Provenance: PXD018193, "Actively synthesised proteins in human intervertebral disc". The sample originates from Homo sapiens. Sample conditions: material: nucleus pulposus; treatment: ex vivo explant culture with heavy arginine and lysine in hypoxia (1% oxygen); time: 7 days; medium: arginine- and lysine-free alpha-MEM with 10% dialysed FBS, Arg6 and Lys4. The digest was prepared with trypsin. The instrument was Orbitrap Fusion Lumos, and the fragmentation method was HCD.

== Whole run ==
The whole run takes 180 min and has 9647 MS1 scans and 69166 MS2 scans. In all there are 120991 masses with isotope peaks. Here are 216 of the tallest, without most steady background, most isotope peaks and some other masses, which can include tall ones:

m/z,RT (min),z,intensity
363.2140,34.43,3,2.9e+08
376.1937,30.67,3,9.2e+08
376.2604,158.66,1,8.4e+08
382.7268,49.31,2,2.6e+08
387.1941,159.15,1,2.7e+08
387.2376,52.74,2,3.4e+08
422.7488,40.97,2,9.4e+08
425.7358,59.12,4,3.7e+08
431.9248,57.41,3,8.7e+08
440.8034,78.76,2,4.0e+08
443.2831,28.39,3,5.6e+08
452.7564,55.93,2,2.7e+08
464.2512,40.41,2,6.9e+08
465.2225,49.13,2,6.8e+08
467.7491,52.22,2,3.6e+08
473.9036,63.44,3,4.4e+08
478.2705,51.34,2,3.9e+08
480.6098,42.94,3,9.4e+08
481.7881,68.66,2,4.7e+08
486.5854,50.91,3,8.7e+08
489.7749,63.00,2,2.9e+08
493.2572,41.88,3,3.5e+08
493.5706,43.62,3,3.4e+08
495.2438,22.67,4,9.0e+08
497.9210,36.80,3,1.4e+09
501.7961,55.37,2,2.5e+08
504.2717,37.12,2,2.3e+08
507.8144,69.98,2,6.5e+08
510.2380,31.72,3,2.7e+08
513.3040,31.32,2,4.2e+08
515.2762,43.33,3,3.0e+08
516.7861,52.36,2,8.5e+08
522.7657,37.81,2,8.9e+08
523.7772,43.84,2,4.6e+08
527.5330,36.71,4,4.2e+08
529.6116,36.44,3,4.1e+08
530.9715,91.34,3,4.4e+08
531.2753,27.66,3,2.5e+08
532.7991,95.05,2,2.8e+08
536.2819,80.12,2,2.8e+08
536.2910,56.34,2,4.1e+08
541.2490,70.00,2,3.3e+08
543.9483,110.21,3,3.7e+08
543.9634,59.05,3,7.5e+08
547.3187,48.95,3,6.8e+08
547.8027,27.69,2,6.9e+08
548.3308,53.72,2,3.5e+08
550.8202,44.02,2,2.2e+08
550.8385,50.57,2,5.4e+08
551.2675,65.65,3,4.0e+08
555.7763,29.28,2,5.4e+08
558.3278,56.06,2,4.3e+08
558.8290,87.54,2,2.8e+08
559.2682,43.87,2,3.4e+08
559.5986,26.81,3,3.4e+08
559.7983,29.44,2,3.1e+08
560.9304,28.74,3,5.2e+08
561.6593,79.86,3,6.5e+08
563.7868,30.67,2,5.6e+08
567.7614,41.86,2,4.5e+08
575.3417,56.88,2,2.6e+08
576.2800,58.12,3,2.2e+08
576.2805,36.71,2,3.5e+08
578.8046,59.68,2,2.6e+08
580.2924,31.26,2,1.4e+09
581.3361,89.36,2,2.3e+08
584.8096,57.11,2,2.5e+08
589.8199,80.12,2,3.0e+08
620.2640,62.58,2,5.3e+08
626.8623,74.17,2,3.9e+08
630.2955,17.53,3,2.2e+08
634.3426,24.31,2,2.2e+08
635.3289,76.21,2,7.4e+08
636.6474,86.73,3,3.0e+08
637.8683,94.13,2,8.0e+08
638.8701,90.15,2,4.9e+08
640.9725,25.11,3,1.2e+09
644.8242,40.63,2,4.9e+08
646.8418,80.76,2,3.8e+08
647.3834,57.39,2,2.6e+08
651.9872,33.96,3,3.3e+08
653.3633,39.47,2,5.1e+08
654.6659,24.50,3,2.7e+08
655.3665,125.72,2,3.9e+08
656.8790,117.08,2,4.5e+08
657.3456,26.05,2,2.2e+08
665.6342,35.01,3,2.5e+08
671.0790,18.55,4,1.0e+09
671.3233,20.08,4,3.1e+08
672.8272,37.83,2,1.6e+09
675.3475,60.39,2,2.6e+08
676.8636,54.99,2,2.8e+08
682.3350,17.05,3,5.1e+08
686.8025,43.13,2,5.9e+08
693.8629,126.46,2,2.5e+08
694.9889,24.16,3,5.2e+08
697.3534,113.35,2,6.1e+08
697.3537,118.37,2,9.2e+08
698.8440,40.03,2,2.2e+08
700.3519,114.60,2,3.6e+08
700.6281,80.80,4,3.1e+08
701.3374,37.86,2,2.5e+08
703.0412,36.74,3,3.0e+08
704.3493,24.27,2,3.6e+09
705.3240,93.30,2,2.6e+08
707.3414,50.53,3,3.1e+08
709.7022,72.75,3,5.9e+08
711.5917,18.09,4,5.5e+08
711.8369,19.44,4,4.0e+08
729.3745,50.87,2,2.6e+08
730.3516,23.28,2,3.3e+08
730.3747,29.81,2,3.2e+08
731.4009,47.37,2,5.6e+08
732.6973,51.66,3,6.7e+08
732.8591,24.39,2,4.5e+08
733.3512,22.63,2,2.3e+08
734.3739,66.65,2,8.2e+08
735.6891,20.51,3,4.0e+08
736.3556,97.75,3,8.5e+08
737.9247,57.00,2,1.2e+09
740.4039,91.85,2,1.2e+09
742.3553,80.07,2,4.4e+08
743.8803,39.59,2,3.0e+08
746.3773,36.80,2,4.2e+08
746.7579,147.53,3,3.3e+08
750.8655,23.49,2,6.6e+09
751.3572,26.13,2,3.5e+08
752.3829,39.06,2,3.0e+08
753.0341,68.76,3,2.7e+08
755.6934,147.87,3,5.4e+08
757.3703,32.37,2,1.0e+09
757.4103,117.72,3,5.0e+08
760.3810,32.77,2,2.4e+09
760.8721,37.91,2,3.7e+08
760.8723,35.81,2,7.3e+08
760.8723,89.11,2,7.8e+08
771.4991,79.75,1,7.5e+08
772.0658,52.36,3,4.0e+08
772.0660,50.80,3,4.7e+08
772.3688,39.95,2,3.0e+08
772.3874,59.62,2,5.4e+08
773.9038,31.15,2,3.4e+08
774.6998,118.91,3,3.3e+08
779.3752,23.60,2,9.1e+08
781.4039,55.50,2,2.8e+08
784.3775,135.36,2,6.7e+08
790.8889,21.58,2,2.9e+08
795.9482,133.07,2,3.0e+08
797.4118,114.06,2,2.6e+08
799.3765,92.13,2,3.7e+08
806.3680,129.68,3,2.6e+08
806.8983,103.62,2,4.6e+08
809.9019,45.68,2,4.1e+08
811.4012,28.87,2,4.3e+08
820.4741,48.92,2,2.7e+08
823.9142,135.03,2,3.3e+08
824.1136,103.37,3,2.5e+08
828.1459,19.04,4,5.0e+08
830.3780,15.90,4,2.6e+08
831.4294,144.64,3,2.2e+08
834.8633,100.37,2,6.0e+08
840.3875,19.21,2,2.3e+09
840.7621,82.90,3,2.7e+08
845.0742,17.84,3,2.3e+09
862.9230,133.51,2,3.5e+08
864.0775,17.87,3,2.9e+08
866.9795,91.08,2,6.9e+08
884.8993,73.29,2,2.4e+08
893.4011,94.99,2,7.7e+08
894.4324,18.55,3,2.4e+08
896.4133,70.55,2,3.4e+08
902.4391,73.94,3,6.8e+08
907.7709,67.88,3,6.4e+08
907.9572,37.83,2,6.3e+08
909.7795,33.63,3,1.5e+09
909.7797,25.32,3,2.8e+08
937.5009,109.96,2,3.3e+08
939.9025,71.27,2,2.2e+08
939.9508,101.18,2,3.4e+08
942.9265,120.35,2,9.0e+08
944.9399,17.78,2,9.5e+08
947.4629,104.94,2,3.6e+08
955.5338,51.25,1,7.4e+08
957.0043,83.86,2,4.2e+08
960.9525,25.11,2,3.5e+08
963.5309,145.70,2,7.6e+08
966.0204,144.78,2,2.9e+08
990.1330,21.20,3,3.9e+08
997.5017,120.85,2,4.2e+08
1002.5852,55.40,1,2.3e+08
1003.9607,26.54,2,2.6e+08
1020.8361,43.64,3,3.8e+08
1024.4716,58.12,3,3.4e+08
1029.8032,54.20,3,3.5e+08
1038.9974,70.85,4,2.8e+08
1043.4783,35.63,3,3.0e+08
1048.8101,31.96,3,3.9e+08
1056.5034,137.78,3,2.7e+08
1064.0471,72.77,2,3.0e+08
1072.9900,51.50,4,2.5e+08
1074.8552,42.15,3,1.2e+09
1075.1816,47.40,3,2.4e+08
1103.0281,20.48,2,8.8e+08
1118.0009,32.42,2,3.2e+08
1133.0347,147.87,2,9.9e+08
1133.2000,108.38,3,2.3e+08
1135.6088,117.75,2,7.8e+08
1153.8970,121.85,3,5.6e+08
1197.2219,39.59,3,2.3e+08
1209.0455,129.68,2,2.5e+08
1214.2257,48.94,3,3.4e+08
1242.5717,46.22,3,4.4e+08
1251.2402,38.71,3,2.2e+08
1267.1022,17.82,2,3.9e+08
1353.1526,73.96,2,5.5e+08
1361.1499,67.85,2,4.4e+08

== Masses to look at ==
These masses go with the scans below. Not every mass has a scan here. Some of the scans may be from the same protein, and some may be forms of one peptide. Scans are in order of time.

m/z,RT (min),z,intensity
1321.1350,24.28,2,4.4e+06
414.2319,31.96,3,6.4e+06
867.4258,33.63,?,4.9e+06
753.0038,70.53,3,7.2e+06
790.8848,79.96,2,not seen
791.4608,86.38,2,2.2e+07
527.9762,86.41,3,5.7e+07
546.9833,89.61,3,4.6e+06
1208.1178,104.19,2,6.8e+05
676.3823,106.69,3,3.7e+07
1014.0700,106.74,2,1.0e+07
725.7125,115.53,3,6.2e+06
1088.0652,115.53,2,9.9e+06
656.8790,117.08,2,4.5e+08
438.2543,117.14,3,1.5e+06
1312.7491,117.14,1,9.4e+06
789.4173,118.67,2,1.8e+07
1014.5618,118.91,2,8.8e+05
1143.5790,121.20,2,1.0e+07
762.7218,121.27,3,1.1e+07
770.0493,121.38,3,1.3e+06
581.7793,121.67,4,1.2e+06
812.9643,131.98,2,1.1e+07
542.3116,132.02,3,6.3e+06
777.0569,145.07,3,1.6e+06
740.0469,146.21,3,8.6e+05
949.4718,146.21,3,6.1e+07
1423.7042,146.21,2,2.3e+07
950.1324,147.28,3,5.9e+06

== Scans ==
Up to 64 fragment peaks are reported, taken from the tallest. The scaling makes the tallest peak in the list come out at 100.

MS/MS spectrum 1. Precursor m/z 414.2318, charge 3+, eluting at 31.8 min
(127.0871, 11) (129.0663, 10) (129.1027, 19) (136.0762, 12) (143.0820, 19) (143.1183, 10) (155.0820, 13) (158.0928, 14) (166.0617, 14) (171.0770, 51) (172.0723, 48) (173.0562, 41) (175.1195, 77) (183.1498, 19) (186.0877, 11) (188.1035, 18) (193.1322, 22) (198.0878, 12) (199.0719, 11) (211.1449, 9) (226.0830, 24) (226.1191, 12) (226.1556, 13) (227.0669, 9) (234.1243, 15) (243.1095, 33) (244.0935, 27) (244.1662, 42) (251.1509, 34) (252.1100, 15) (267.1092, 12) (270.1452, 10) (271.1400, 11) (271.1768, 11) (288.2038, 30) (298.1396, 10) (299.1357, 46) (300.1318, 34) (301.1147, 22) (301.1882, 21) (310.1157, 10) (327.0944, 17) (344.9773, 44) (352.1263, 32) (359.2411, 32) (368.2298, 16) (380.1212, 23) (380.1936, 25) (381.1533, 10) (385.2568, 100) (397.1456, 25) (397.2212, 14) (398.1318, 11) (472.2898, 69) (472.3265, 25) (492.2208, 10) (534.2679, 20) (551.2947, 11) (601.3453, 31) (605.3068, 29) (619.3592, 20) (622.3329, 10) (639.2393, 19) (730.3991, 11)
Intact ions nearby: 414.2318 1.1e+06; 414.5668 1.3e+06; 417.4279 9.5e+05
Proposed peptides: unknown

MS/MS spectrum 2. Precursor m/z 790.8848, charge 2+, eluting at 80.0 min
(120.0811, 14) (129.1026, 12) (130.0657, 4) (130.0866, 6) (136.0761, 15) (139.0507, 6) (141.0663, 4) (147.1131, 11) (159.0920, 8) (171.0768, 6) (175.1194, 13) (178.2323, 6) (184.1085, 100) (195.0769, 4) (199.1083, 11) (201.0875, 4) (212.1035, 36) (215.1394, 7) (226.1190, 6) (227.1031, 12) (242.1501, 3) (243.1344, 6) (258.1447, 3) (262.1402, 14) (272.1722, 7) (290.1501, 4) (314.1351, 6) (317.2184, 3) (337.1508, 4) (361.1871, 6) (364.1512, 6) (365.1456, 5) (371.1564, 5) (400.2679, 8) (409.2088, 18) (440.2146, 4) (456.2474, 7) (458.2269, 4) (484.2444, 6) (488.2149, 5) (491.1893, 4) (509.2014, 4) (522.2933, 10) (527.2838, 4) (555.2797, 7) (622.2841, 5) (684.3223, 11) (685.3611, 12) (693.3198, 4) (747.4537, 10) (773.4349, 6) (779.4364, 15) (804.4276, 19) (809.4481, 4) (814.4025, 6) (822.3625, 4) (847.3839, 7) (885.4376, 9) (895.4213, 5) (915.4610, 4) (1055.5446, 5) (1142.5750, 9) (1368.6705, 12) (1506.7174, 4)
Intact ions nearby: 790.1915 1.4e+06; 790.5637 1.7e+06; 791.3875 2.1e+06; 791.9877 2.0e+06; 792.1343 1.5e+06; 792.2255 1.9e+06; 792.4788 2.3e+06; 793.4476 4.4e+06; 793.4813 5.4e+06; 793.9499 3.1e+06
Proposed peptides:
1. LENSGFEPGAFDGLK (55%)
Protein: Biglycan (BGN, P21810), if the peptide is right
Assignments:
* 120.0811 = imm. F
* 129.1026 = y_1-18
* 130.0866 = y_1-17
* 147.1131 = y_1
* 215.1394 = a_2
* 243.1344 = b_2
* 317.2184 = y_3
* 458.2269 = y_9-18^2
* 804.4276 = y_8
* 915.4610 = y_9-18

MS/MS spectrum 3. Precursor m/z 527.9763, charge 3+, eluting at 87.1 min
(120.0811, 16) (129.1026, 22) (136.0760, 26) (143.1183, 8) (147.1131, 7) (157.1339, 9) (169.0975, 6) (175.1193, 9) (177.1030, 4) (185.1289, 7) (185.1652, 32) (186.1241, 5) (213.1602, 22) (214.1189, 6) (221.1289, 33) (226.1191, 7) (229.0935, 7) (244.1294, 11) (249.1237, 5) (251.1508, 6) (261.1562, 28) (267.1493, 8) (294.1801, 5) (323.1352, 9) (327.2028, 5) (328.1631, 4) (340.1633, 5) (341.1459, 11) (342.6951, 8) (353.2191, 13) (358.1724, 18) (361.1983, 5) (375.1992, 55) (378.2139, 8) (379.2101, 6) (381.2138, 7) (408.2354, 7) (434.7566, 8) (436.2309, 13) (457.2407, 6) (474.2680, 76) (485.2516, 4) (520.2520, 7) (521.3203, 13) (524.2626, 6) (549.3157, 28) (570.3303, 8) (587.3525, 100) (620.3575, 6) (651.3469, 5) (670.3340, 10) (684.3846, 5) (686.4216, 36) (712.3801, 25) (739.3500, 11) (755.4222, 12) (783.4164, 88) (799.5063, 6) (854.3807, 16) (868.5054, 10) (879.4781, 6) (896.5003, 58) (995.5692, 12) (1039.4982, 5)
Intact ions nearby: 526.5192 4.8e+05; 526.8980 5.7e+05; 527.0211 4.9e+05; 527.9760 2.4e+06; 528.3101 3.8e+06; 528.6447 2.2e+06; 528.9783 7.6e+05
Proposed peptides:
1. GLQHLYALVLVNNK (99%)
Protein: Biglycan (BGN, P21810)
Assignments:
* 129.1026 = y_1-18
* 136.0760 = imm. Y
* 143.1183 = a_2
* 147.1131 = y_1
* 157.1339 = AL-28 internal
* 185.1289 = AL internal
* 185.1652 = LV-28 internal
* 186.1241 = VN-28 internal
* 213.1602 = LV internal
* 214.1189 = VN internal
* 229.0935 = NN internal
* 244.1294 = y_2-17
* 251.1508 = HL internal
* 261.1562 = y_2
* 294.1801 = y_5^2
* 327.2028 = LVN internal
* 328.1631 = VNN internal
* 358.1724 = y_3-17
* 375.1992 = y_3
* 379.2101 = LQH internal
* 408.2354 = a_4
* 436.2309 = b_4
* 457.2407 = y_4-17
* 474.2680 = y_4
* 485.2516 = HLYA internal
* 521.3203 = a_5
* 549.3157 = b_5
* 570.3303 = y_5-17
* 587.3525 = y_5
* 684.3846 = a_6
* 686.4216 = y_6
* 712.3801 = b_6
* 755.4222 = a_7
* 783.4164 = b_7
* 799.5063 = y_7
* 868.5054 = a_8
* 879.4781 = b_8-17
* 896.5003 = b_8
* 995.5692 = b_9

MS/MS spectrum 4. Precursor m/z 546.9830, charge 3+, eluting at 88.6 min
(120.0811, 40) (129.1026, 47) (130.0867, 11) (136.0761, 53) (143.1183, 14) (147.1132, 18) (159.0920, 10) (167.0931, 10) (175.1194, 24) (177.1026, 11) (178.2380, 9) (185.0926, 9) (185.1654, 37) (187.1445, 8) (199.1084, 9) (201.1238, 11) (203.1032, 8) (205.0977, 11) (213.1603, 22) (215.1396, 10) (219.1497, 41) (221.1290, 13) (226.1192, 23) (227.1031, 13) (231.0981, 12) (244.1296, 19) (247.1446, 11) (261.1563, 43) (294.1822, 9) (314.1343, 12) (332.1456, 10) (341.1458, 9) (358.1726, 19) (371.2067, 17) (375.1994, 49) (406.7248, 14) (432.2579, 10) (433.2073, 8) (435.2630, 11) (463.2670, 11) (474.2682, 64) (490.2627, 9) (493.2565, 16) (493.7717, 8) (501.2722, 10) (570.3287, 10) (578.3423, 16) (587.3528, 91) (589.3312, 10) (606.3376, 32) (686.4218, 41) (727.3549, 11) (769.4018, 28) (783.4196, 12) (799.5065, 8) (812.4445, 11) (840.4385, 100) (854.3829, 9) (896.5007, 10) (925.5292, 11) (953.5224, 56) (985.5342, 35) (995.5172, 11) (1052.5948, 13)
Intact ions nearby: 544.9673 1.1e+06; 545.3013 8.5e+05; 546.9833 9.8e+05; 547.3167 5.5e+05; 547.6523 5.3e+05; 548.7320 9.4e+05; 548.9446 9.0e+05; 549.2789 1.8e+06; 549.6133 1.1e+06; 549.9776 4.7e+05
Proposed peptides:
1. (cam)-GLQHLYALVLVNNK (35%)
2. GLQH(cam)LYALVLVNNK (35%)
Positional isomers that this scan does not fully resolve.
Protein: Biglycan (BGN, P21810), if the peptide is right
Assignments (top candidate):
* 129.1026 = y_1-18
* 130.0867 = y_1-17
* 136.0761 = imm. Y
* 147.1132 = y_1
* 185.1654 = LV-28 internal
* 213.1603 = LV internal
* 244.1296 = y_2-17
* 261.1563 = y_2
* 294.1822 = y_5^2
* 358.1726 = y_3-17
* 375.1994 = y_3
* 474.2682 = y_4
* 493.2565 = b_4
* 570.3287 = y_5-17
* 578.3423 = a_5
* 587.3528 = y_5
* 606.3376 = b_5
* 686.4218 = y_6
* 769.4018 = b_6
* 799.5065 = y_7
* 812.4445 = a_7
* 840.4385 = b_7
* 925.5292 = a_8
* 953.5224 = b_8
* 1052.5948 = b_9

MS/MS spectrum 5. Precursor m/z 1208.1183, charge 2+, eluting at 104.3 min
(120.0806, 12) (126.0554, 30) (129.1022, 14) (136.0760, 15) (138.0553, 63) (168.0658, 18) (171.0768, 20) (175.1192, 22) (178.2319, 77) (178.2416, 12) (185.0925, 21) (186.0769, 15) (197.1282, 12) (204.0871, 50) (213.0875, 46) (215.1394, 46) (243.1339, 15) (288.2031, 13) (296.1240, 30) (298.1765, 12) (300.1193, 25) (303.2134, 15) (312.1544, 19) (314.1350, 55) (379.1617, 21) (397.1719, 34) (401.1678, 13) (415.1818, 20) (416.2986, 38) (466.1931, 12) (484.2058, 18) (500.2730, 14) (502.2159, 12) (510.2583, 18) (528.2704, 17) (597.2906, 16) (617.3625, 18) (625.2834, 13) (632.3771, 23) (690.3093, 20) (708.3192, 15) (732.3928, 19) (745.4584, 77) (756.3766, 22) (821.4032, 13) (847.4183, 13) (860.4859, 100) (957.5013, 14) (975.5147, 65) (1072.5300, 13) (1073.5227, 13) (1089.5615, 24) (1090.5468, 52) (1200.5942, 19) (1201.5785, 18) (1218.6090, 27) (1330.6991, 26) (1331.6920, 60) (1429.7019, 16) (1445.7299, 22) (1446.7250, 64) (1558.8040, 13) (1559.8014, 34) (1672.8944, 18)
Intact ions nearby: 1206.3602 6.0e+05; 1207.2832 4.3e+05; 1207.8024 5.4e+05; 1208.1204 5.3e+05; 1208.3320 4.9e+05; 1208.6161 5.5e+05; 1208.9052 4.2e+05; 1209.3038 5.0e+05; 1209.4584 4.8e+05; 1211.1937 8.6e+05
Proposed peptides:
1. EISPDTTLLDLQNN(deam)DISELRK (98%)
Protein: Biglycan (BGN, P21810)
Assignments:
* 129.1022 = y_1-18
* 215.1394 = a_2
* 243.1339 = b_2
* 296.1240 = PDT-18 internal
* 298.1765 = ISP internal
* 300.1193 = SPD internal
* 303.2134 = y_2
* 312.1544 = b_3-18
* 314.1350 = PDT internal
* 401.1678 = SPDT internal
* 415.1818 = PDTT internal
* 416.2986 = y_3
* 528.2704 = PDTTL internal
* 625.2834 = b_6-18
* 632.3771 = y_5
* 745.4584 = y_6
* 860.4859 = y_7
* 957.5013 = y_8-18
* 975.5147 = y_8
* 1072.5300 = y_9-17
* 1089.5615 = y_9
* 1200.5942 = y_10-17
* 1330.6991 = y_11
* 1445.7299 = y_12
* 1558.8040 = y_13

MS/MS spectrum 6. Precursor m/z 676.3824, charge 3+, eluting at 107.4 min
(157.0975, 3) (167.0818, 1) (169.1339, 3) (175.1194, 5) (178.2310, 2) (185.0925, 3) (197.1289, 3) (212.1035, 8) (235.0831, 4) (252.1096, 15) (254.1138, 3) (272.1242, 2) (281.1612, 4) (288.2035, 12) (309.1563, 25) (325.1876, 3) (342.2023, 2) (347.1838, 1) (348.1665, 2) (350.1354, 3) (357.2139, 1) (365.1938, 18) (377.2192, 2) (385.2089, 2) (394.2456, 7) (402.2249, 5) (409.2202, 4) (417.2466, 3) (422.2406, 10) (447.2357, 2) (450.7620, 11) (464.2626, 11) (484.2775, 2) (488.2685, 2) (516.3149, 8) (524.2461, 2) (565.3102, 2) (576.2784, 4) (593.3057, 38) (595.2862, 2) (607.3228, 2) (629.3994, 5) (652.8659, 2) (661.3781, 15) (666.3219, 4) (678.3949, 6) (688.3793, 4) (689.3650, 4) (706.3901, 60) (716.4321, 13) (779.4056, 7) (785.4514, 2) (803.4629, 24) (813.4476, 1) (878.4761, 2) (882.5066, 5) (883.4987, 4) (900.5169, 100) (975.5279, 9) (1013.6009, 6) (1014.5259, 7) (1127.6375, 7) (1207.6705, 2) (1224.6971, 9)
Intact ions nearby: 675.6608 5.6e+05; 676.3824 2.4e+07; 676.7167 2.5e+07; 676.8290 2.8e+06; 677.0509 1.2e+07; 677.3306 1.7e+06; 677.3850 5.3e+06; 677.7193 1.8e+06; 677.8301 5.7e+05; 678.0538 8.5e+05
Proposed peptides:
1. NHLVEIPPNLPSSLVELR (99%)
Protein: Biglycan (BGN, P21810)
Assignments:
* 157.0975 = PS-28 internal
* 167.0818 = PS-18 internal
* 175.1194 = y_1
* 185.0925 = PS internal
* 212.1035 = PN internal
* 235.0831 = b_2-17
* 252.1096 = b_2
* 254.1138 = PSS-18 internal
* 272.1242 = PSS internal
* 288.2035 = y_2
* 309.1563 = PPN internal
* 325.1876 = PNL internal
* 342.2023 = LVE internal
* 347.1838 = b_3-18
* 348.1665 = b_3-17
* 365.1938 = b_3
* 385.2089 = LPSS internal
* 402.2249 = b_7^2
* 417.2466 = y_3
* 422.2406 = IPPN internal
* 447.2357 = b_4-17
* 450.7620 = y_8^2
* 464.2626 = b_4
* 484.2775 = PSSLV internal
* 516.3149 = y_4
* 565.3102 = a_5
* 576.2784 = b_5-17
* 593.3057 = b_5
* 629.3994 = y_5
* 652.8659 = y_12-17^2
* 661.3781 = y_12^2
* 678.3949 = a_6
* 688.3793 = b_6-18
* 689.3650 = b_6-17
* 706.3901 = b_6
* 716.4321 = y_6
* 785.4514 = y_7-18
* 803.4629 = y_7
* 882.5066 = y_8-18
* 883.4987 = y_8-17
* 900.5169 = y_8
* 1013.6009 = y_9

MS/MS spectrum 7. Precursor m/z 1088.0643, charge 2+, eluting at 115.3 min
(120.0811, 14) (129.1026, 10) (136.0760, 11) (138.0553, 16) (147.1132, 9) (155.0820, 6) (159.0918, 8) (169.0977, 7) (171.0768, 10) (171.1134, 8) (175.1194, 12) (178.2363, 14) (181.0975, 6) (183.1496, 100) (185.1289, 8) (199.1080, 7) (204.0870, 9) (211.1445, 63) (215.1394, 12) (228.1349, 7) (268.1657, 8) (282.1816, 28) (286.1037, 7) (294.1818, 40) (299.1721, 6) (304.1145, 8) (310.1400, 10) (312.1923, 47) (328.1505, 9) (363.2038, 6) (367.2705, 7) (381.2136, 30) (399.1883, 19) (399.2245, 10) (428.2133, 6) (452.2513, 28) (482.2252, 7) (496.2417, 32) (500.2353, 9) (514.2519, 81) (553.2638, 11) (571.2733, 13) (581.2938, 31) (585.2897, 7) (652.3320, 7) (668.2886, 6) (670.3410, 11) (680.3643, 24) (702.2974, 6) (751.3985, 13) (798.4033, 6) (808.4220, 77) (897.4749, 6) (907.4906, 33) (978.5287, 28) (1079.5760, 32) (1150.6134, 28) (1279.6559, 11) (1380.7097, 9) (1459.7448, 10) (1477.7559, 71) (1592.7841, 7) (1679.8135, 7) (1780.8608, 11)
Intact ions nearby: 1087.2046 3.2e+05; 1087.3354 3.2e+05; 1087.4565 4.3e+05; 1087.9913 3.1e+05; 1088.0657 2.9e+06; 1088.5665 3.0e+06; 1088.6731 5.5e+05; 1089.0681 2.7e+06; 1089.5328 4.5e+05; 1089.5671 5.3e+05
Proposed peptides:
1. LAPITSDPTEATAVGAVEASFK (99%)
Protein: Pyruvate kinase PKM (PKM, P14618)
Assignments:
* 120.0811 = imm. F
* 129.1026 = y_1-18
* 147.1132 = y_1
* 169.0977 = AP internal
* 171.1134 = AV internal
* 181.0975 = PT-18 internal
* 183.1496 = PI-28 internal
* 185.1289 = b_2
* 199.1080 = PT internal
* 211.1445 = PI internal
* 215.1394 = IT internal
* 228.1349 = AVG internal
* 282.1816 = b_3
* 286.1037 = TSD-18 internal
* 294.1818 = y_2
* 299.1721 = AVGA internal
* 304.1145 = TSD internal
* 310.1400 = PTE-18 internal
* 312.1923 = PIT internal
* 328.1505 = PTE internal
* 363.2038 = y_3-18
* 381.2136 = y_3
* 399.1883 = PTEA internal
* 399.2245 = PITS internal
* 452.2513 = y_4
* 500.2353 = PTEAT internal
* 514.2519 = PITSD internal
* 571.2733 = PTEATA internal
* 581.2938 = y_5
* 680.3643 = y_6
* 751.3985 = y_7
* 808.4220 = y_8
* 907.4906 = y_9
* 978.5287 = y_10
* 1079.5760 = y_11
* 1150.6134 = y_12
* 1279.6559 = y_13
* 1380.7097 = y_14
* 1459.7448 = y_15-18
* 1477.7559 = y_15
* 1592.7841 = y_16
* 1679.8135 = y_17
* 1780.8608 = y_18

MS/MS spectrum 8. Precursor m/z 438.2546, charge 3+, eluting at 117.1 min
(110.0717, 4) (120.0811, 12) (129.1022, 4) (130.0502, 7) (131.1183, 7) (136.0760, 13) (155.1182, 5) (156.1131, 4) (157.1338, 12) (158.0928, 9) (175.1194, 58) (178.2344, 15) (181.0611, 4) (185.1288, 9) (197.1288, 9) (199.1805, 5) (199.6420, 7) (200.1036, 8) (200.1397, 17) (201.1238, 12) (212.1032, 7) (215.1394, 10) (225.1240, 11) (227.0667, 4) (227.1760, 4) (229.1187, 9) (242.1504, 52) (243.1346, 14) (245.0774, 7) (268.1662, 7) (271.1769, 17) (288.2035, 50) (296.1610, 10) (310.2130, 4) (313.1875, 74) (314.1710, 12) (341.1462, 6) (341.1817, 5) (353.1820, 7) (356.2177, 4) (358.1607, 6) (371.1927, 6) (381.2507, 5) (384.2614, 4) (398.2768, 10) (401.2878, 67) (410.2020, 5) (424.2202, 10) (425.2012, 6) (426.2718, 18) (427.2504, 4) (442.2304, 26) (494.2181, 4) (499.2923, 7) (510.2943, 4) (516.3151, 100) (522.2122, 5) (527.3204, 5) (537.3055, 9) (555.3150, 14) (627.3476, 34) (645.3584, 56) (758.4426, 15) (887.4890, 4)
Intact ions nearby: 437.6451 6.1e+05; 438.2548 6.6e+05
Proposed peptides:
1. IQAIELEDLLR (99%)
Protein: Biglycan (BGN, P21810)
Assignments:
* 157.1338 = AI-28 internal
* 158.0928 = y_1-17
* 175.1194 = y_1
* 185.1288 = AI internal
* 199.1805 = LL-28 internal
* 200.1036 = QA internal
* 201.1238 = DL-28 internal
* 215.1394 = IE-28 internal
* 225.1240 = b_2-17
* 227.0667 = ED-18 internal
* 227.1760 = LL internal
* 229.1187 = DL internal
* 242.1504 = b_2
* 243.1346 = IE internal
* 245.0774 = ED internal
* 271.1769 = y_2-17
* 288.2035 = y_2
* 296.1610 = b_3-17
* 313.1875 = b_3
* 314.1710 = AIE internal
* 356.2177 = IEL internal
* 358.1607 = LED internal
* 384.2614 = y_3-17
* 398.2768 = a_4
* 401.2878 = y_3
* 426.2718 = b_4
* 442.2304 = QAIE internal
* 499.2923 = y_4-17
* 516.3151 = y_4
* 527.3204 = a_5
* 537.3055 = b_5-18
* 555.3150 = b_5
* 627.3476 = y_5-18
* 645.3584 = y_5
* 758.4426 = y_6
* 887.4890 = y_7

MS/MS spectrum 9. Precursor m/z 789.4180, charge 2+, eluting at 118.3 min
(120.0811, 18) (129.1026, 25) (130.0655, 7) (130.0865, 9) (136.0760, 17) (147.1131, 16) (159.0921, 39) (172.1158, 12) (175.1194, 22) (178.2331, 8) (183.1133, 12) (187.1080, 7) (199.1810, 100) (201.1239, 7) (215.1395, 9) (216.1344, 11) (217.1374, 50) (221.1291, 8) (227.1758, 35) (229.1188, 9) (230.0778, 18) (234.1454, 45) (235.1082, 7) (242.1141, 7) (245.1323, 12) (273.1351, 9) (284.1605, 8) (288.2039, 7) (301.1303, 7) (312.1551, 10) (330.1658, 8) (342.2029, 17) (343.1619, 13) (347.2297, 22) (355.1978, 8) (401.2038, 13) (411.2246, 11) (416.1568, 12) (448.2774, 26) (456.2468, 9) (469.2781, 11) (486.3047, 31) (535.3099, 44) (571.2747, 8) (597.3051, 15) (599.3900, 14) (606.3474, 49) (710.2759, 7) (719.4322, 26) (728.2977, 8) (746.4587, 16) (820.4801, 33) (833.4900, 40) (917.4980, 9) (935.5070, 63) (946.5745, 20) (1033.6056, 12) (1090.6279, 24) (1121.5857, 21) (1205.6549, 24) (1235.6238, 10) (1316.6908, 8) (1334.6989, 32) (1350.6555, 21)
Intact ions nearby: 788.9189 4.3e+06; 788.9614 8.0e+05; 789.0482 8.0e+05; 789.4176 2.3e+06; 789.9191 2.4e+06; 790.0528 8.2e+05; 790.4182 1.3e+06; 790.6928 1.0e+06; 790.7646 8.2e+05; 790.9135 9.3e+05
Proposed peptides:
1. MIENGSLSFLPTLR (90%)
Protein: Biglycan (BGN, P21810)
Assignments:
* 120.0811 = imm. F
* 175.1194 = y_1
* 217.1374 = a_2
* 245.1323 = b_2
* 288.2039 = y_2
* 469.2781 = y_4-17
* 486.3047 = y_4
* 599.3900 = y_5
* 746.4587 = y_6
* 833.4900 = y_7
* 946.5745 = y_8
* 1033.6056 = y_9
* 1090.6279 = y_10
* 1316.6908 = y_12-17
Likely interfering peptide: LLDNWDTLASTLSK, charge 2, m/z 788.91; its peaks: y_1 147.1131, b_2 227.1758, y_2 234.1454, b_3 342.2029, y_3 347.2297, y_4 448.2774, b_4 456.2468, y_5 535.3099, y_6 606.3474, y_7 719.4322, y_8 820.4801, y_9 935.5070, y_10 1121.5857, y_11 1235.6238, y_12 1350.6555

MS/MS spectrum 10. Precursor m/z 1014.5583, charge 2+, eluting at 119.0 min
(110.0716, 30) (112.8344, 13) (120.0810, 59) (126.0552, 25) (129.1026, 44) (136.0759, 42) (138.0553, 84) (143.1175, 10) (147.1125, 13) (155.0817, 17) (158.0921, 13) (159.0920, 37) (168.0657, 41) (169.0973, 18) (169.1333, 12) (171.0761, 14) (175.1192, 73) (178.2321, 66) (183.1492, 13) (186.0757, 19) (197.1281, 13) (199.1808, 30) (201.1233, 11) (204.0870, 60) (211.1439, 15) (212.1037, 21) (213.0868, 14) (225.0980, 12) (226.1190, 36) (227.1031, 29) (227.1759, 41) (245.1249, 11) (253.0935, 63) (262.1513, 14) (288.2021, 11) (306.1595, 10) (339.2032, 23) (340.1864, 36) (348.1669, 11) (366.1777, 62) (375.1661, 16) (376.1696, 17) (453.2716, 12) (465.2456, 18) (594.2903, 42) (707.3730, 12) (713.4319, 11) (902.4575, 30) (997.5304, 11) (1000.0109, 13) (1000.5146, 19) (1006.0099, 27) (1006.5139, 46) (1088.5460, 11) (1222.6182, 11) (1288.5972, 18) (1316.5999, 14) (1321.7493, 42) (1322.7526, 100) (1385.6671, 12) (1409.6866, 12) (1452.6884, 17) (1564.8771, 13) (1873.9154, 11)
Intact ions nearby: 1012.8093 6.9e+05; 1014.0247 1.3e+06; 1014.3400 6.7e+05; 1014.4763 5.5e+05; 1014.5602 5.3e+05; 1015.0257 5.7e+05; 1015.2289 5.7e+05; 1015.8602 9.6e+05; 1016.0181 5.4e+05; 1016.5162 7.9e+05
Proposed peptides: unassigned

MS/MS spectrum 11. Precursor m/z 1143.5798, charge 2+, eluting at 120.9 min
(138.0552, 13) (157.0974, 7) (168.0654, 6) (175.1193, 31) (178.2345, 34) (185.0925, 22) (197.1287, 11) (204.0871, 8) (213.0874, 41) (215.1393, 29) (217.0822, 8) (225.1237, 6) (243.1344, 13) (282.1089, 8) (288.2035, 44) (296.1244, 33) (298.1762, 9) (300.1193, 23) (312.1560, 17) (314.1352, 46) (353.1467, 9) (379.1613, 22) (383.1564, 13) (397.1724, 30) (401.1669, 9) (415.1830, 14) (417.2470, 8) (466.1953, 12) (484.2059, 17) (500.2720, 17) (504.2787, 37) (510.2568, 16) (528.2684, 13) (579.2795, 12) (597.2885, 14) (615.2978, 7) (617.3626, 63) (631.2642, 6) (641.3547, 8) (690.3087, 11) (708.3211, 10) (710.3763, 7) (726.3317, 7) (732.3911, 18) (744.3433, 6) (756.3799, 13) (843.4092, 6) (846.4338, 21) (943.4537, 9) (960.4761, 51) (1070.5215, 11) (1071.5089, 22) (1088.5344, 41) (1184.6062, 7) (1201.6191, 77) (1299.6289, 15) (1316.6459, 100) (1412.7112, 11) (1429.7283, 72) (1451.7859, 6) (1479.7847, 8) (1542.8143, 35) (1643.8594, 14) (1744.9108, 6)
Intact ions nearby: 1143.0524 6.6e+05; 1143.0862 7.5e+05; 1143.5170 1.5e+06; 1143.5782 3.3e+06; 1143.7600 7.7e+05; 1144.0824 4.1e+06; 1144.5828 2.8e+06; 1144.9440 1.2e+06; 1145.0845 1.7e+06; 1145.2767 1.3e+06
Compared with scan 5, this peptide measures about 129.08 Da lighter. The peaks in common include that scan's b_2. Moved by the same mass: that scan's y_8 to 846.4338 (y_7 here), y_9 to 960.4761 (y_8 here), y_11 to 1201.6191 (y_10 here), y_12 to 1316.6459 (y_11 here), y_13 to 1429.7283 (y_12 here).
Proposed peptides:
1. EISPDTTLLDLQNNDISELR (99%)
Protein: Biglycan (BGN, P21810)
Assignments:
* 157.0974 = SP-28 internal
* 175.1193 = y_1
* 185.0925 = SP internal
* 213.0874 = PD internal
* 215.1393 = a_2
* 217.0822 = DT internal
* 225.1237 = b_2-18
* 243.1344 = b_2
* 282.1089 = SPD-18 internal
* 288.2035 = y_2
* 296.1244 = PDT-18 internal
* 298.1762 = ISP internal
* 300.1193 = SPD internal
* 312.1560 = b_3-18
* 314.1352 = PDT internal
* 401.1669 = SPDT internal
* 415.1830 = PDTT internal
* 417.2470 = y_3
* 504.2787 = y_4
* 528.2684 = PDTTL internal
* 617.3626 = y_5
* 641.3547 = PDTTLL internal
* 726.3317 = b_7-18
* 732.3911 = y_6
* 744.3433 = b_7
* 846.4338 = y_7
* 943.4537 = y_8-17
* 960.4761 = y_8
* 1070.5215 = y_9-18
* 1071.5089 = y_9-17
* 1088.5344 = y_9
* 1201.6191 = y_10
* 1299.6289 = y_11-17
* 1316.6459 = y_11
* 1412.7112 = y_12-17
* 1429.7283 = y_12
* 1542.8143 = y_13
* 1643.8594 = y_14
* 1744.9108 = y_15

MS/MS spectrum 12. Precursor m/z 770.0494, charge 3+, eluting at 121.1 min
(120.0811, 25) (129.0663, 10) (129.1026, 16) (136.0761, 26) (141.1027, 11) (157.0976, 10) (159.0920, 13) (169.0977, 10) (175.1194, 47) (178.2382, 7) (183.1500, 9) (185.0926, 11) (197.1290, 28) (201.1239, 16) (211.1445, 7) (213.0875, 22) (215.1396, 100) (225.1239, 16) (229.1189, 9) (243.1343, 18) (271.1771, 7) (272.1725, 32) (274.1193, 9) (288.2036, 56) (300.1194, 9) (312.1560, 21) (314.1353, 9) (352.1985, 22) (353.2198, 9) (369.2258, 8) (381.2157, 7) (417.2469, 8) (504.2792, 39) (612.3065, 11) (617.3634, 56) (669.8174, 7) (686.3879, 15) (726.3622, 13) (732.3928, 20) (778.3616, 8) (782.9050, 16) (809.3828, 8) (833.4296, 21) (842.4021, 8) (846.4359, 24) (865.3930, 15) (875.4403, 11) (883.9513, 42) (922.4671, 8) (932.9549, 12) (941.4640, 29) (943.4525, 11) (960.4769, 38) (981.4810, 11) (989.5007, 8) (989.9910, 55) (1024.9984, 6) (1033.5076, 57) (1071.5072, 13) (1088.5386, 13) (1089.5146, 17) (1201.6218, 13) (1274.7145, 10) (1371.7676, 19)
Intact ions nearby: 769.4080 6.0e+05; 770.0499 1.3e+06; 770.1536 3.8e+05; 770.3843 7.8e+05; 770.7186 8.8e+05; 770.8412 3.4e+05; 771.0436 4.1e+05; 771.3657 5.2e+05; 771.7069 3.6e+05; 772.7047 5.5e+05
Compared with scan 11, this peptide measures about 21.98 Da heavier. The peaks in common include that scan's y_3, y_4, y_5, y_6, y_7, y_8, y_9 and y_10.
Proposed peptides:
1. EISPDTTLLDLQNNDISELR, carrying a sodium ion in place of a proton (+21.982 Da) at an undetermined site (90%)
Protein: Biglycan (BGN, P21810)
Assignments:
* 157.0976 = SP-28 internal
* 175.1194 = y_1
* 185.0926 = SP internal
* 201.1239 = IS internal
* 213.0875 = PD internal
* 215.1396 = a_2
* 225.1239 = b_2-18
* 229.1189 = DI internal
* 243.1343 = b_2
* 271.1771 = y_2-17
* 288.2036 = y_2
* 300.1194 = SPD internal
* 312.1560 = b_3-18
* 314.1353 = PDT internal
* 417.2469 = y_3
* 504.2792 = y_4
* 617.3634 = y_5
* 669.8174 = y_11^2
* 726.3622 = y_12^2
* 732.3928 = y_6
* 782.9050 = y_13^2
* 833.4296 = y_14^2
* 846.4359 = y_7
* 875.4403 = y_15-17^2
* 883.9513 = y_15^2
* 932.9549 = y_16-17^2
* 941.4640 = y_16^2
* 943.4525 = y_8-17
* 960.4769 = y_8
* 981.4810 = y_17-17^2
* 989.9910 = y_17^2
* 1024.9984 = y_18-17^2
* 1033.5076 = y_18^2
* 1071.5072 = y_9-17
* 1088.5386 = y_9
* 1089.5146 = b_10-18
* 1201.6218 = y_10

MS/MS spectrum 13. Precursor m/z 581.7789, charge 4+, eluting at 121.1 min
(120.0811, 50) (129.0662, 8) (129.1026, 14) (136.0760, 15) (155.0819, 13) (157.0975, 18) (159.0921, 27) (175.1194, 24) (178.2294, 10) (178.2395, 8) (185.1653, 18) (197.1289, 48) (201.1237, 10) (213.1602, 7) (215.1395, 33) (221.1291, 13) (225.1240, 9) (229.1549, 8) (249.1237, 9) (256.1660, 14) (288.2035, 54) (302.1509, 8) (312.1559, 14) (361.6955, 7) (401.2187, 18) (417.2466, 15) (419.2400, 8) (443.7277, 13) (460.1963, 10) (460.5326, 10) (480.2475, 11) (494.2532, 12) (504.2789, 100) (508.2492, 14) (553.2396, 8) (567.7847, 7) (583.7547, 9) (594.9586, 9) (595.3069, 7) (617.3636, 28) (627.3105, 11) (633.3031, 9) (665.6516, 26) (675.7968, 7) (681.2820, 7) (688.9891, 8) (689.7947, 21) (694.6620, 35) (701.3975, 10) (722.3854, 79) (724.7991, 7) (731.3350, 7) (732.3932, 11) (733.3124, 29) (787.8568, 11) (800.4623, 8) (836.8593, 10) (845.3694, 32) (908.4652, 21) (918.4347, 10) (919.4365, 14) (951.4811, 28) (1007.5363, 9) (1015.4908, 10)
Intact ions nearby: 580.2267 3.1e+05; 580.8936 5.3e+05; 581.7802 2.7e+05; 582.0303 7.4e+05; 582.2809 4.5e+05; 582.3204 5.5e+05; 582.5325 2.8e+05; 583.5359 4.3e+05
Proposed peptides:
1. EISPDTTLLDLQNNDISELR + a calcium ion in place of two protons (+37.947 Da) (site open) (40%)
Protein: Biglycan (BGN, P21810), if the peptide is right
Assignments:
* 175.1194 = y_1
* 215.1395 = a_2
* 225.1240 = b_2-18
* 288.2035 = y_2
* 312.1559 = b_3-18
* 417.2466 = y_3
* 504.2789 = y_4
* 617.3636 = y_5
* 732.3932 = y_6

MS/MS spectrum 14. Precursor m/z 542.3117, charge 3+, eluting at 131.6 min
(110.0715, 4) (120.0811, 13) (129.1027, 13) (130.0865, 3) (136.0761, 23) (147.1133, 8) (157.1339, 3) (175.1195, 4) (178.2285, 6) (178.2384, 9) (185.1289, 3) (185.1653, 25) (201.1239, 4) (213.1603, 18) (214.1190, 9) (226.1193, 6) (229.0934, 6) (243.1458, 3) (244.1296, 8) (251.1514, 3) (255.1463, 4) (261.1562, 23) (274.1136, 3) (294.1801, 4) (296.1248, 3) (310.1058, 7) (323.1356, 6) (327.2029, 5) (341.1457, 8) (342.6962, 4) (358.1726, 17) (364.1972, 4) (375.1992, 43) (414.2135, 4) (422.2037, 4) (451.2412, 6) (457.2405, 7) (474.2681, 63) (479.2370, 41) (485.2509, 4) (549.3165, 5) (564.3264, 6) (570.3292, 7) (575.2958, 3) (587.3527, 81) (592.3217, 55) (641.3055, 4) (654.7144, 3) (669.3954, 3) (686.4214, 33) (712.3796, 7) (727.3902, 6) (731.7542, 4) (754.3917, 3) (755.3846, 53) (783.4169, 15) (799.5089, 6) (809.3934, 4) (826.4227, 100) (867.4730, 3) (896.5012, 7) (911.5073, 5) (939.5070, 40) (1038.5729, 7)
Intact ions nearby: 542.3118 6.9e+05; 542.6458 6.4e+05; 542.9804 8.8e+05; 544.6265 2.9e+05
Against scan 3, this peptide measures about 43.01 Da heavier. Shared peaks include that scan's y_1, y_2, y_3, y_4, y_5, y_5^2, y_6 and y_7. Moved by the same mass: scan 3's b_4 to 479.2370, b_5 to 592.3217, b_6 to 755.3846, b_7 to 826.4227, b_8 to 939.5070.
Proposed peptides:
1. (carb)-GLQHLYALVLVNNK (90%)
Protein: Biglycan (BGN, P21810)
Assignments:
* 110.0715 = imm. H
* 129.1027 = y_1-18
* 130.0865 = y_1-17
* 136.0761 = imm. Y
* 147.1133 = y_1
* 157.1339 = AL-28 internal
* 185.1289 = AL internal
* 185.1653 = LV-28 internal
* 213.1603 = LV internal
* 214.1190 = b_2
* 229.0934 = NN internal
* 243.1458 = y_2-18
* 244.1296 = y_2-17
* 251.1514 = HL internal
* 261.1562 = y_2
* 294.1801 = y_5^2
* 327.2029 = LVN internal
* 358.1726 = y_3-17
* 375.1992 = y_3
* 414.2135 = HLY internal
* 451.2412 = a_4
* 457.2405 = y_4-17
* 474.2681 = y_4
* 479.2370 = b_4
* 485.2509 = HLYA internal
* 564.3264 = a_5
* 570.3292 = y_5-17
* 575.2958 = b_5-17
* 587.3527 = y_5
* 592.3217 = b_5
* 669.3954 = y_6-17
* 686.4214 = y_6
* 727.3902 = a_6
* 755.3846 = b_6
* 799.5089 = y_7
* 809.3934 = b_7-17
* 826.4227 = b_7
* 911.5073 = a_8
* 939.5070 = b_8
* 1038.5729 = b_9

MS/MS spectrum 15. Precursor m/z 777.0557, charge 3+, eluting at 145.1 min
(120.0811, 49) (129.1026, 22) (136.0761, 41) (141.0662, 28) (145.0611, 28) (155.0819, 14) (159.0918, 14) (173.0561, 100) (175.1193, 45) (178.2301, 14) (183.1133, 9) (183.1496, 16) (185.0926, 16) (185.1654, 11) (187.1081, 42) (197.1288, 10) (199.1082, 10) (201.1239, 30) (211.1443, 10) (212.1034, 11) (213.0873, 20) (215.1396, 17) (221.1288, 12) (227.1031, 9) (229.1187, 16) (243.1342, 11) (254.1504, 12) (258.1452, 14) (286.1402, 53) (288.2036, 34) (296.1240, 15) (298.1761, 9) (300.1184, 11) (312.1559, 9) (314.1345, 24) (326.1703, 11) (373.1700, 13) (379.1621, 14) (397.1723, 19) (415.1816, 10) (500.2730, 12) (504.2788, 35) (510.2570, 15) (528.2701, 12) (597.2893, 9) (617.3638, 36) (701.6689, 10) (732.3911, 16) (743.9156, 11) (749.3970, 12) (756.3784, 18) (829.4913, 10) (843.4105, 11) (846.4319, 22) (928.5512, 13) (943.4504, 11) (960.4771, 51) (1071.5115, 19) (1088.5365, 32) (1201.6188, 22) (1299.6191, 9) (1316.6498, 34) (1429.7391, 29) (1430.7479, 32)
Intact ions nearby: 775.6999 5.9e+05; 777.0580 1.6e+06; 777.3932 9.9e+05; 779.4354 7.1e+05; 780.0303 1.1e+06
Against scan 11, this peptide measures about 43.00 Da heavier. Recurring here: scan 11's y_5, y_6, y_7, y_8, y_9, y_10, y_11 and y_12. Shifted by that mass: that scan's b_2 to 286.1402.
Proposed peptides:
1. (carb)-EISPDTTLLDLQNNDISELR (90%)
Protein: Biglycan (BGN, P21810)
Assignments:
* 145.0611 = a_1
* 173.0561 = b_1
* 175.1193 = y_1
* 183.1133 = IS-18 internal
* 185.0926 = SP internal
* 197.1288 = TL-18 internal
* 201.1239 = IS internal
* 213.0873 = PD internal
* 215.1396 = TL internal
* 229.1187 = LD internal
* 243.1342 = EL internal
* 258.1452 = a_2
* 286.1402 = b_2
* 288.2036 = y_2
* 296.1240 = PDT-18 internal
* 298.1761 = ISP internal
* 300.1184 = SPD internal
* 314.1345 = PDT internal
* 373.1700 = b_3
* 415.1816 = PDTT internal
* 504.2788 = y_4
* 528.2701 = PDTTL internal
* 617.3638 = y_5
* 732.3911 = y_6
* 846.4319 = y_7
* 943.4504 = y_8-17
* 960.4771 = y_8
* 1071.5115 = y_9-17
* 1088.5365 = y_9
* 1201.6188 = y_10
* 1299.6191 = y_11-17
* 1316.6498 = y_11
* 1429.7391 = y_12
* 1430.7479 = y_12+i

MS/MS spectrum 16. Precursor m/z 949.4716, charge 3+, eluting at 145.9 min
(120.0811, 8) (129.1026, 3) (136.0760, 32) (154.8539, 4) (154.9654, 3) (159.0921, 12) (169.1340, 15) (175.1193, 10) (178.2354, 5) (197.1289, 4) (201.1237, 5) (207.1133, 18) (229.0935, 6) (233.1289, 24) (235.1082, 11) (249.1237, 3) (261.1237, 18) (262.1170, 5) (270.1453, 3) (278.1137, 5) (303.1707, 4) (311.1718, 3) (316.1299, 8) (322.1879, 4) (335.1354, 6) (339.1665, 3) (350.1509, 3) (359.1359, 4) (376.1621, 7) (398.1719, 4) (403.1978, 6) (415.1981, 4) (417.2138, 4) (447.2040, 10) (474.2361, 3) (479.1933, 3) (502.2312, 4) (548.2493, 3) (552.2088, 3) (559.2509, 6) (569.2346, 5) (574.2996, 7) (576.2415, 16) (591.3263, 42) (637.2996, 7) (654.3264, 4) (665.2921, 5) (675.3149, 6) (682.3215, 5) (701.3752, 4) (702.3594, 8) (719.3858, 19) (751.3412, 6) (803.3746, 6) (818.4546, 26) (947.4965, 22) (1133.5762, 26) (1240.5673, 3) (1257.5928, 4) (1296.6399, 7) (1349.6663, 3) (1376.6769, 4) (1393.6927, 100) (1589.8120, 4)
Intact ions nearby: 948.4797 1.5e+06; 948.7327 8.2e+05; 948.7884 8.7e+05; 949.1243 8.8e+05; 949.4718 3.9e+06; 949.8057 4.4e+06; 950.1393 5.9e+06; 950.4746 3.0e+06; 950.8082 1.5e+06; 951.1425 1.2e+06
Proposed peptides:
1. AYYNGISLFNNPVPYWEVQPATFR (99%)
Protein: Biglycan (BGN, P21810)
Assignments:
* 120.0811 = imm. F
* 136.0760 = imm. Y
* 159.0921 = imm. W
* 169.1340 = PV-28 internal
* 175.1193 = y_1
* 197.1289 = PV internal
* 201.1237 = IS internal
* 207.1133 = a_2
* 229.0935 = NN internal
* 233.1289 = PY-28 internal
* 235.1082 = b_2
* 249.1237 = TF internal
* 261.1237 = PY internal
* 262.1170 = FN internal
* 270.1453 = PAT internal
* 278.1137 = YN internal
* 311.1718 = NPV internal
* 316.1299 = WE internal
* 322.1879 = y_2
* 335.1354 = YNG internal
* 350.1509 = YW internal
* 376.1621 = FNN internal
* 398.1719 = b_3
* 415.1981 = WEV internal
* 417.2138 = PATF internal
* 447.2040 = PYW internal
* 479.1933 = YWE internal
* 552.2088 = b_5-17
* 569.2346 = b_5
* 574.2996 = y_5-17
* 591.3263 = y_5
* 654.3264 = a_6
* 665.2921 = b_6-17
* 675.3149 = PYWEV internal
* 682.3215 = b_6
* 701.3752 = y_6-18
* 702.3594 = y_6-17
* 719.3858 = y_6
* 751.3412 = b_7-18
* 803.3746 = PYWEVQ internal
* 818.4546 = y_7
* 947.4965 = y_8
* 1133.5762 = y_9
* 1240.5673 = b_11-17
* 1257.5928 = b_11
* 1296.6399 = y_10
* 1376.6769 = y_11-17
* 1393.6927 = y_11
* 1589.8120 = y_13

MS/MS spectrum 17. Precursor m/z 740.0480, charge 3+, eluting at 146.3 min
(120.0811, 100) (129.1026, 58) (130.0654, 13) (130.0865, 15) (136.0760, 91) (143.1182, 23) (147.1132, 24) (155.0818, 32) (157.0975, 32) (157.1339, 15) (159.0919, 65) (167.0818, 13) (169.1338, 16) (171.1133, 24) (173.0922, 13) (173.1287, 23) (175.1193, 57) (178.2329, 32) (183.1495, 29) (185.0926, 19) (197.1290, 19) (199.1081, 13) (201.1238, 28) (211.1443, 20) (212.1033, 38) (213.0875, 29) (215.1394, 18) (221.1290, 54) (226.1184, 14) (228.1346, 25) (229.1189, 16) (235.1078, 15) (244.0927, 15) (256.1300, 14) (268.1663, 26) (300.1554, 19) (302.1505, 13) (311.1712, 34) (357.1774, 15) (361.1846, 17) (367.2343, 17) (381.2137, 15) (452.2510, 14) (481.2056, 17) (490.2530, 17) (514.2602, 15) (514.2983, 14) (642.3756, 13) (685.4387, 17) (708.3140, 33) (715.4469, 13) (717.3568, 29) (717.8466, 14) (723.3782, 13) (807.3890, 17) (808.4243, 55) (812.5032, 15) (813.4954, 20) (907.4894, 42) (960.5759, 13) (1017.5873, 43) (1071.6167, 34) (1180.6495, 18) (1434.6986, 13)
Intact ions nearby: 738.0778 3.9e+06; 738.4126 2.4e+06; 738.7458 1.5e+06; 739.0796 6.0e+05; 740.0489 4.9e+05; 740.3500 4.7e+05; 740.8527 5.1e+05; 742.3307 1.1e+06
Proposed peptides:
1. (carb)-LAPITSDPTEATAVGAVEASFK (40%)
Protein: Pyruvate kinase PKM (PKM, P14618), if the peptide is right
Assignments:
* 120.0811 = imm. F
* 129.1026 = a_1
* 130.0865 = y_1-17
* 147.1132 = y_1
* 157.0975 = b_1
* 228.1346 = b_2
* 300.1554 = AVE internal
* 357.1774 = GAVE internal
* 381.2137 = y_3
* 452.2510 = y_4
* 808.4243 = y_8
* 907.4894 = y_9

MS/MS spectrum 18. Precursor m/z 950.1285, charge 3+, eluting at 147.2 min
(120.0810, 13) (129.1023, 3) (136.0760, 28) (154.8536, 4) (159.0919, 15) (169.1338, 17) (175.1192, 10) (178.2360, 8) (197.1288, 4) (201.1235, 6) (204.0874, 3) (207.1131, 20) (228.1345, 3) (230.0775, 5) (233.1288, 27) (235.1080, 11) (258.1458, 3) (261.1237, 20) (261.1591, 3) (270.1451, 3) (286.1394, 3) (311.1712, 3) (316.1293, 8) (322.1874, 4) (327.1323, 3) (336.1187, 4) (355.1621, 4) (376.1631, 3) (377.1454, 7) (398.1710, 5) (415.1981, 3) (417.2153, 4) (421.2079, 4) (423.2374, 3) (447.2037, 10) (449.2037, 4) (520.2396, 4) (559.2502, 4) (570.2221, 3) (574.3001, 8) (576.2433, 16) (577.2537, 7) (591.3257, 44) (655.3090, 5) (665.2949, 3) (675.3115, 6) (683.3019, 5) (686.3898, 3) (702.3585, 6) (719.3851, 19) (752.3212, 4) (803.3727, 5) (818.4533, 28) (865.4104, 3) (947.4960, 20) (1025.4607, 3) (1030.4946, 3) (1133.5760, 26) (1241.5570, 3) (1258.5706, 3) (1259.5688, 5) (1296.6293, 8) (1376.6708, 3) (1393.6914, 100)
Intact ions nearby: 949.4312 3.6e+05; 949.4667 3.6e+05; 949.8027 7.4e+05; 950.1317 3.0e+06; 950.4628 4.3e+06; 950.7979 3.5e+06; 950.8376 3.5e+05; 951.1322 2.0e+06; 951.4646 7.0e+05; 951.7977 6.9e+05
Proposed peptides:
1. AYYN(deam)GISLFN(deam)NPVPYWEVQPATFR (50%)
2. AYYN(deam)GISLFNN(deam)PVPYWEVQPATFR (45%)
Positional isomers that this scan does not fully resolve.
Protein: Biglycan (BGN, P21810)
Assignments (top candidate):
* 120.0810 = imm. F
* 136.0760 = imm. Y
* 159.0919 = imm. W
* 169.1338 = PV-28 internal
* 175.1192 = y_1
* 197.1288 = PV internal
* 201.1235 = IS internal
* 207.1131 = a_2
* 228.1345 = VQ internal
* 230.0775 = N(deam)N internal
* 233.1288 = PY-28 internal
* 235.1080 = b_2
* 258.1458 = GIS internal
* 261.1237 = PY internal
* 261.1591 = LF internal
* 270.1451 = PAT internal
* 286.1394 = N(deam)GI internal
* 311.1712 = NPV internal
* 316.1293 = WE internal
* 322.1874 = y_2
* 327.1323 = YY internal
* 336.1187 = YN(deam)G internal
* 377.1454 = FN(deam)N internal
* 398.1710 = b_3
* 415.1981 = WEV internal
* 417.2153 = PATF internal
* 423.2374 = y_3
* 447.2037 = PYW internal
* 449.2037 = YN(deam)GI internal
* 570.2221 = b_5
* 574.3001 = y_5-17
* 576.2433 = PYWE internal
* 591.3257 = y_5
* 655.3090 = a_6
* 665.2949 = b_6-18
* 675.3115 = PYWEV internal
* 683.3019 = b_6
* 702.3585 = y_6-17
* 719.3851 = y_6
* 752.3212 = b_7-18
* 803.3727 = PYWEVQ internal
* 818.4533 = y_7
* 865.4104 = b_8-18
* 947.4960 = y_8
* 1030.4946 = b_9
* 1133.5760 = y_9
* 1241.5570 = b_11-18
* 1259.5688 = b_11
* 1296.6293 = y_10
* 1376.6708 = y_11-17
* 1393.6914 = y_11

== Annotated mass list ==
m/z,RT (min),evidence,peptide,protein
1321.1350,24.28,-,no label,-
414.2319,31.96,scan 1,no label,-
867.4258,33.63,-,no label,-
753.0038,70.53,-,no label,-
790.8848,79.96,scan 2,LENSGFEPGAFDGLK (uncertain),"BGN, if the peptide is right"
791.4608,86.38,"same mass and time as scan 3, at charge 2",GLQHLYALVLVNNK,BGN
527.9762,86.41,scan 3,GLQHLYALVLVNNK,BGN
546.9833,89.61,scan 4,(cam)-GLQHLYALVLVNNK (only a guess),"BGN, if the peptide is right"
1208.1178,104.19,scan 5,EISPDTTLLDLQNN(deam)DISELRK,BGN
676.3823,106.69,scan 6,NHLVEIPPNLPSSLVELR,BGN
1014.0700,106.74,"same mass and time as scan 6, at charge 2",NHLVEIPPNLPSSLVELR,BGN
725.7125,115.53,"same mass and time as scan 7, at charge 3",LAPITSDPTEATAVGAVEASFK,PKM
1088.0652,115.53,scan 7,LAPITSDPTEATAVGAVEASFK,PKM
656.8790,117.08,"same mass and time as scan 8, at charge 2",IQAIELEDLLR,BGN
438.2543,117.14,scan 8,IQAIELEDLLR,BGN
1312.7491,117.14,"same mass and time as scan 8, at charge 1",IQAIELEDLLR,BGN
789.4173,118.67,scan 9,MIENGSLSFLPTLR,BGN
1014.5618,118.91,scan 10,no label,-
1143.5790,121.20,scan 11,EISPDTTLLDLQNNDISELR,BGN
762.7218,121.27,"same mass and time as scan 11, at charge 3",EISPDTTLLDLQNNDISELR,BGN
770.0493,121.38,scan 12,EISPDTTLLDLQNNDISELR + a sodium ion in place of a proton (+21.982 Da) (site open),BGN
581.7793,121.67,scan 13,EISPDTTLLDLQNNDISELR with a calcium ion in place of two protons (+37.947 Da); the site is not settled (only a guess),"BGN, if the peptide is right"
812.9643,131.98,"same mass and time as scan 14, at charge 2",(carb)-GLQHLYALVLVNNK,BGN
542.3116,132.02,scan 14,(carb)-GLQHLYALVLVNNK,BGN
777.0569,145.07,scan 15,(carb)-EISPDTTLLDLQNNDISELR,BGN
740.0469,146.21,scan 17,(carb)-LAPITSDPTEATAVGAVEASFK (only a guess),"PKM, if the peptide is right"
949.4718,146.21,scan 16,AYYNGISLFNNPVPYWEVQPATFR,BGN
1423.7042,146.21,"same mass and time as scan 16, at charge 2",AYYNGISLFNNPVPYWEVQPATFR,BGN
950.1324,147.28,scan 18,AYYN(deam)GISLFN(deam)NPVPYWEVQPATFR (site uncertain),BGN

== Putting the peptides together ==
- Scans 3, 5, 6, 8, 9, 11, 12, 14, 15, 16 and 18: 7 peptides of Biglycan (BGN, P21810). These scans cover residues 87-107, 112-125, 148-165, 241-251, 267-280 and 330-353 of its 368 residues. Scans 2, 4 and 13 may belong here too.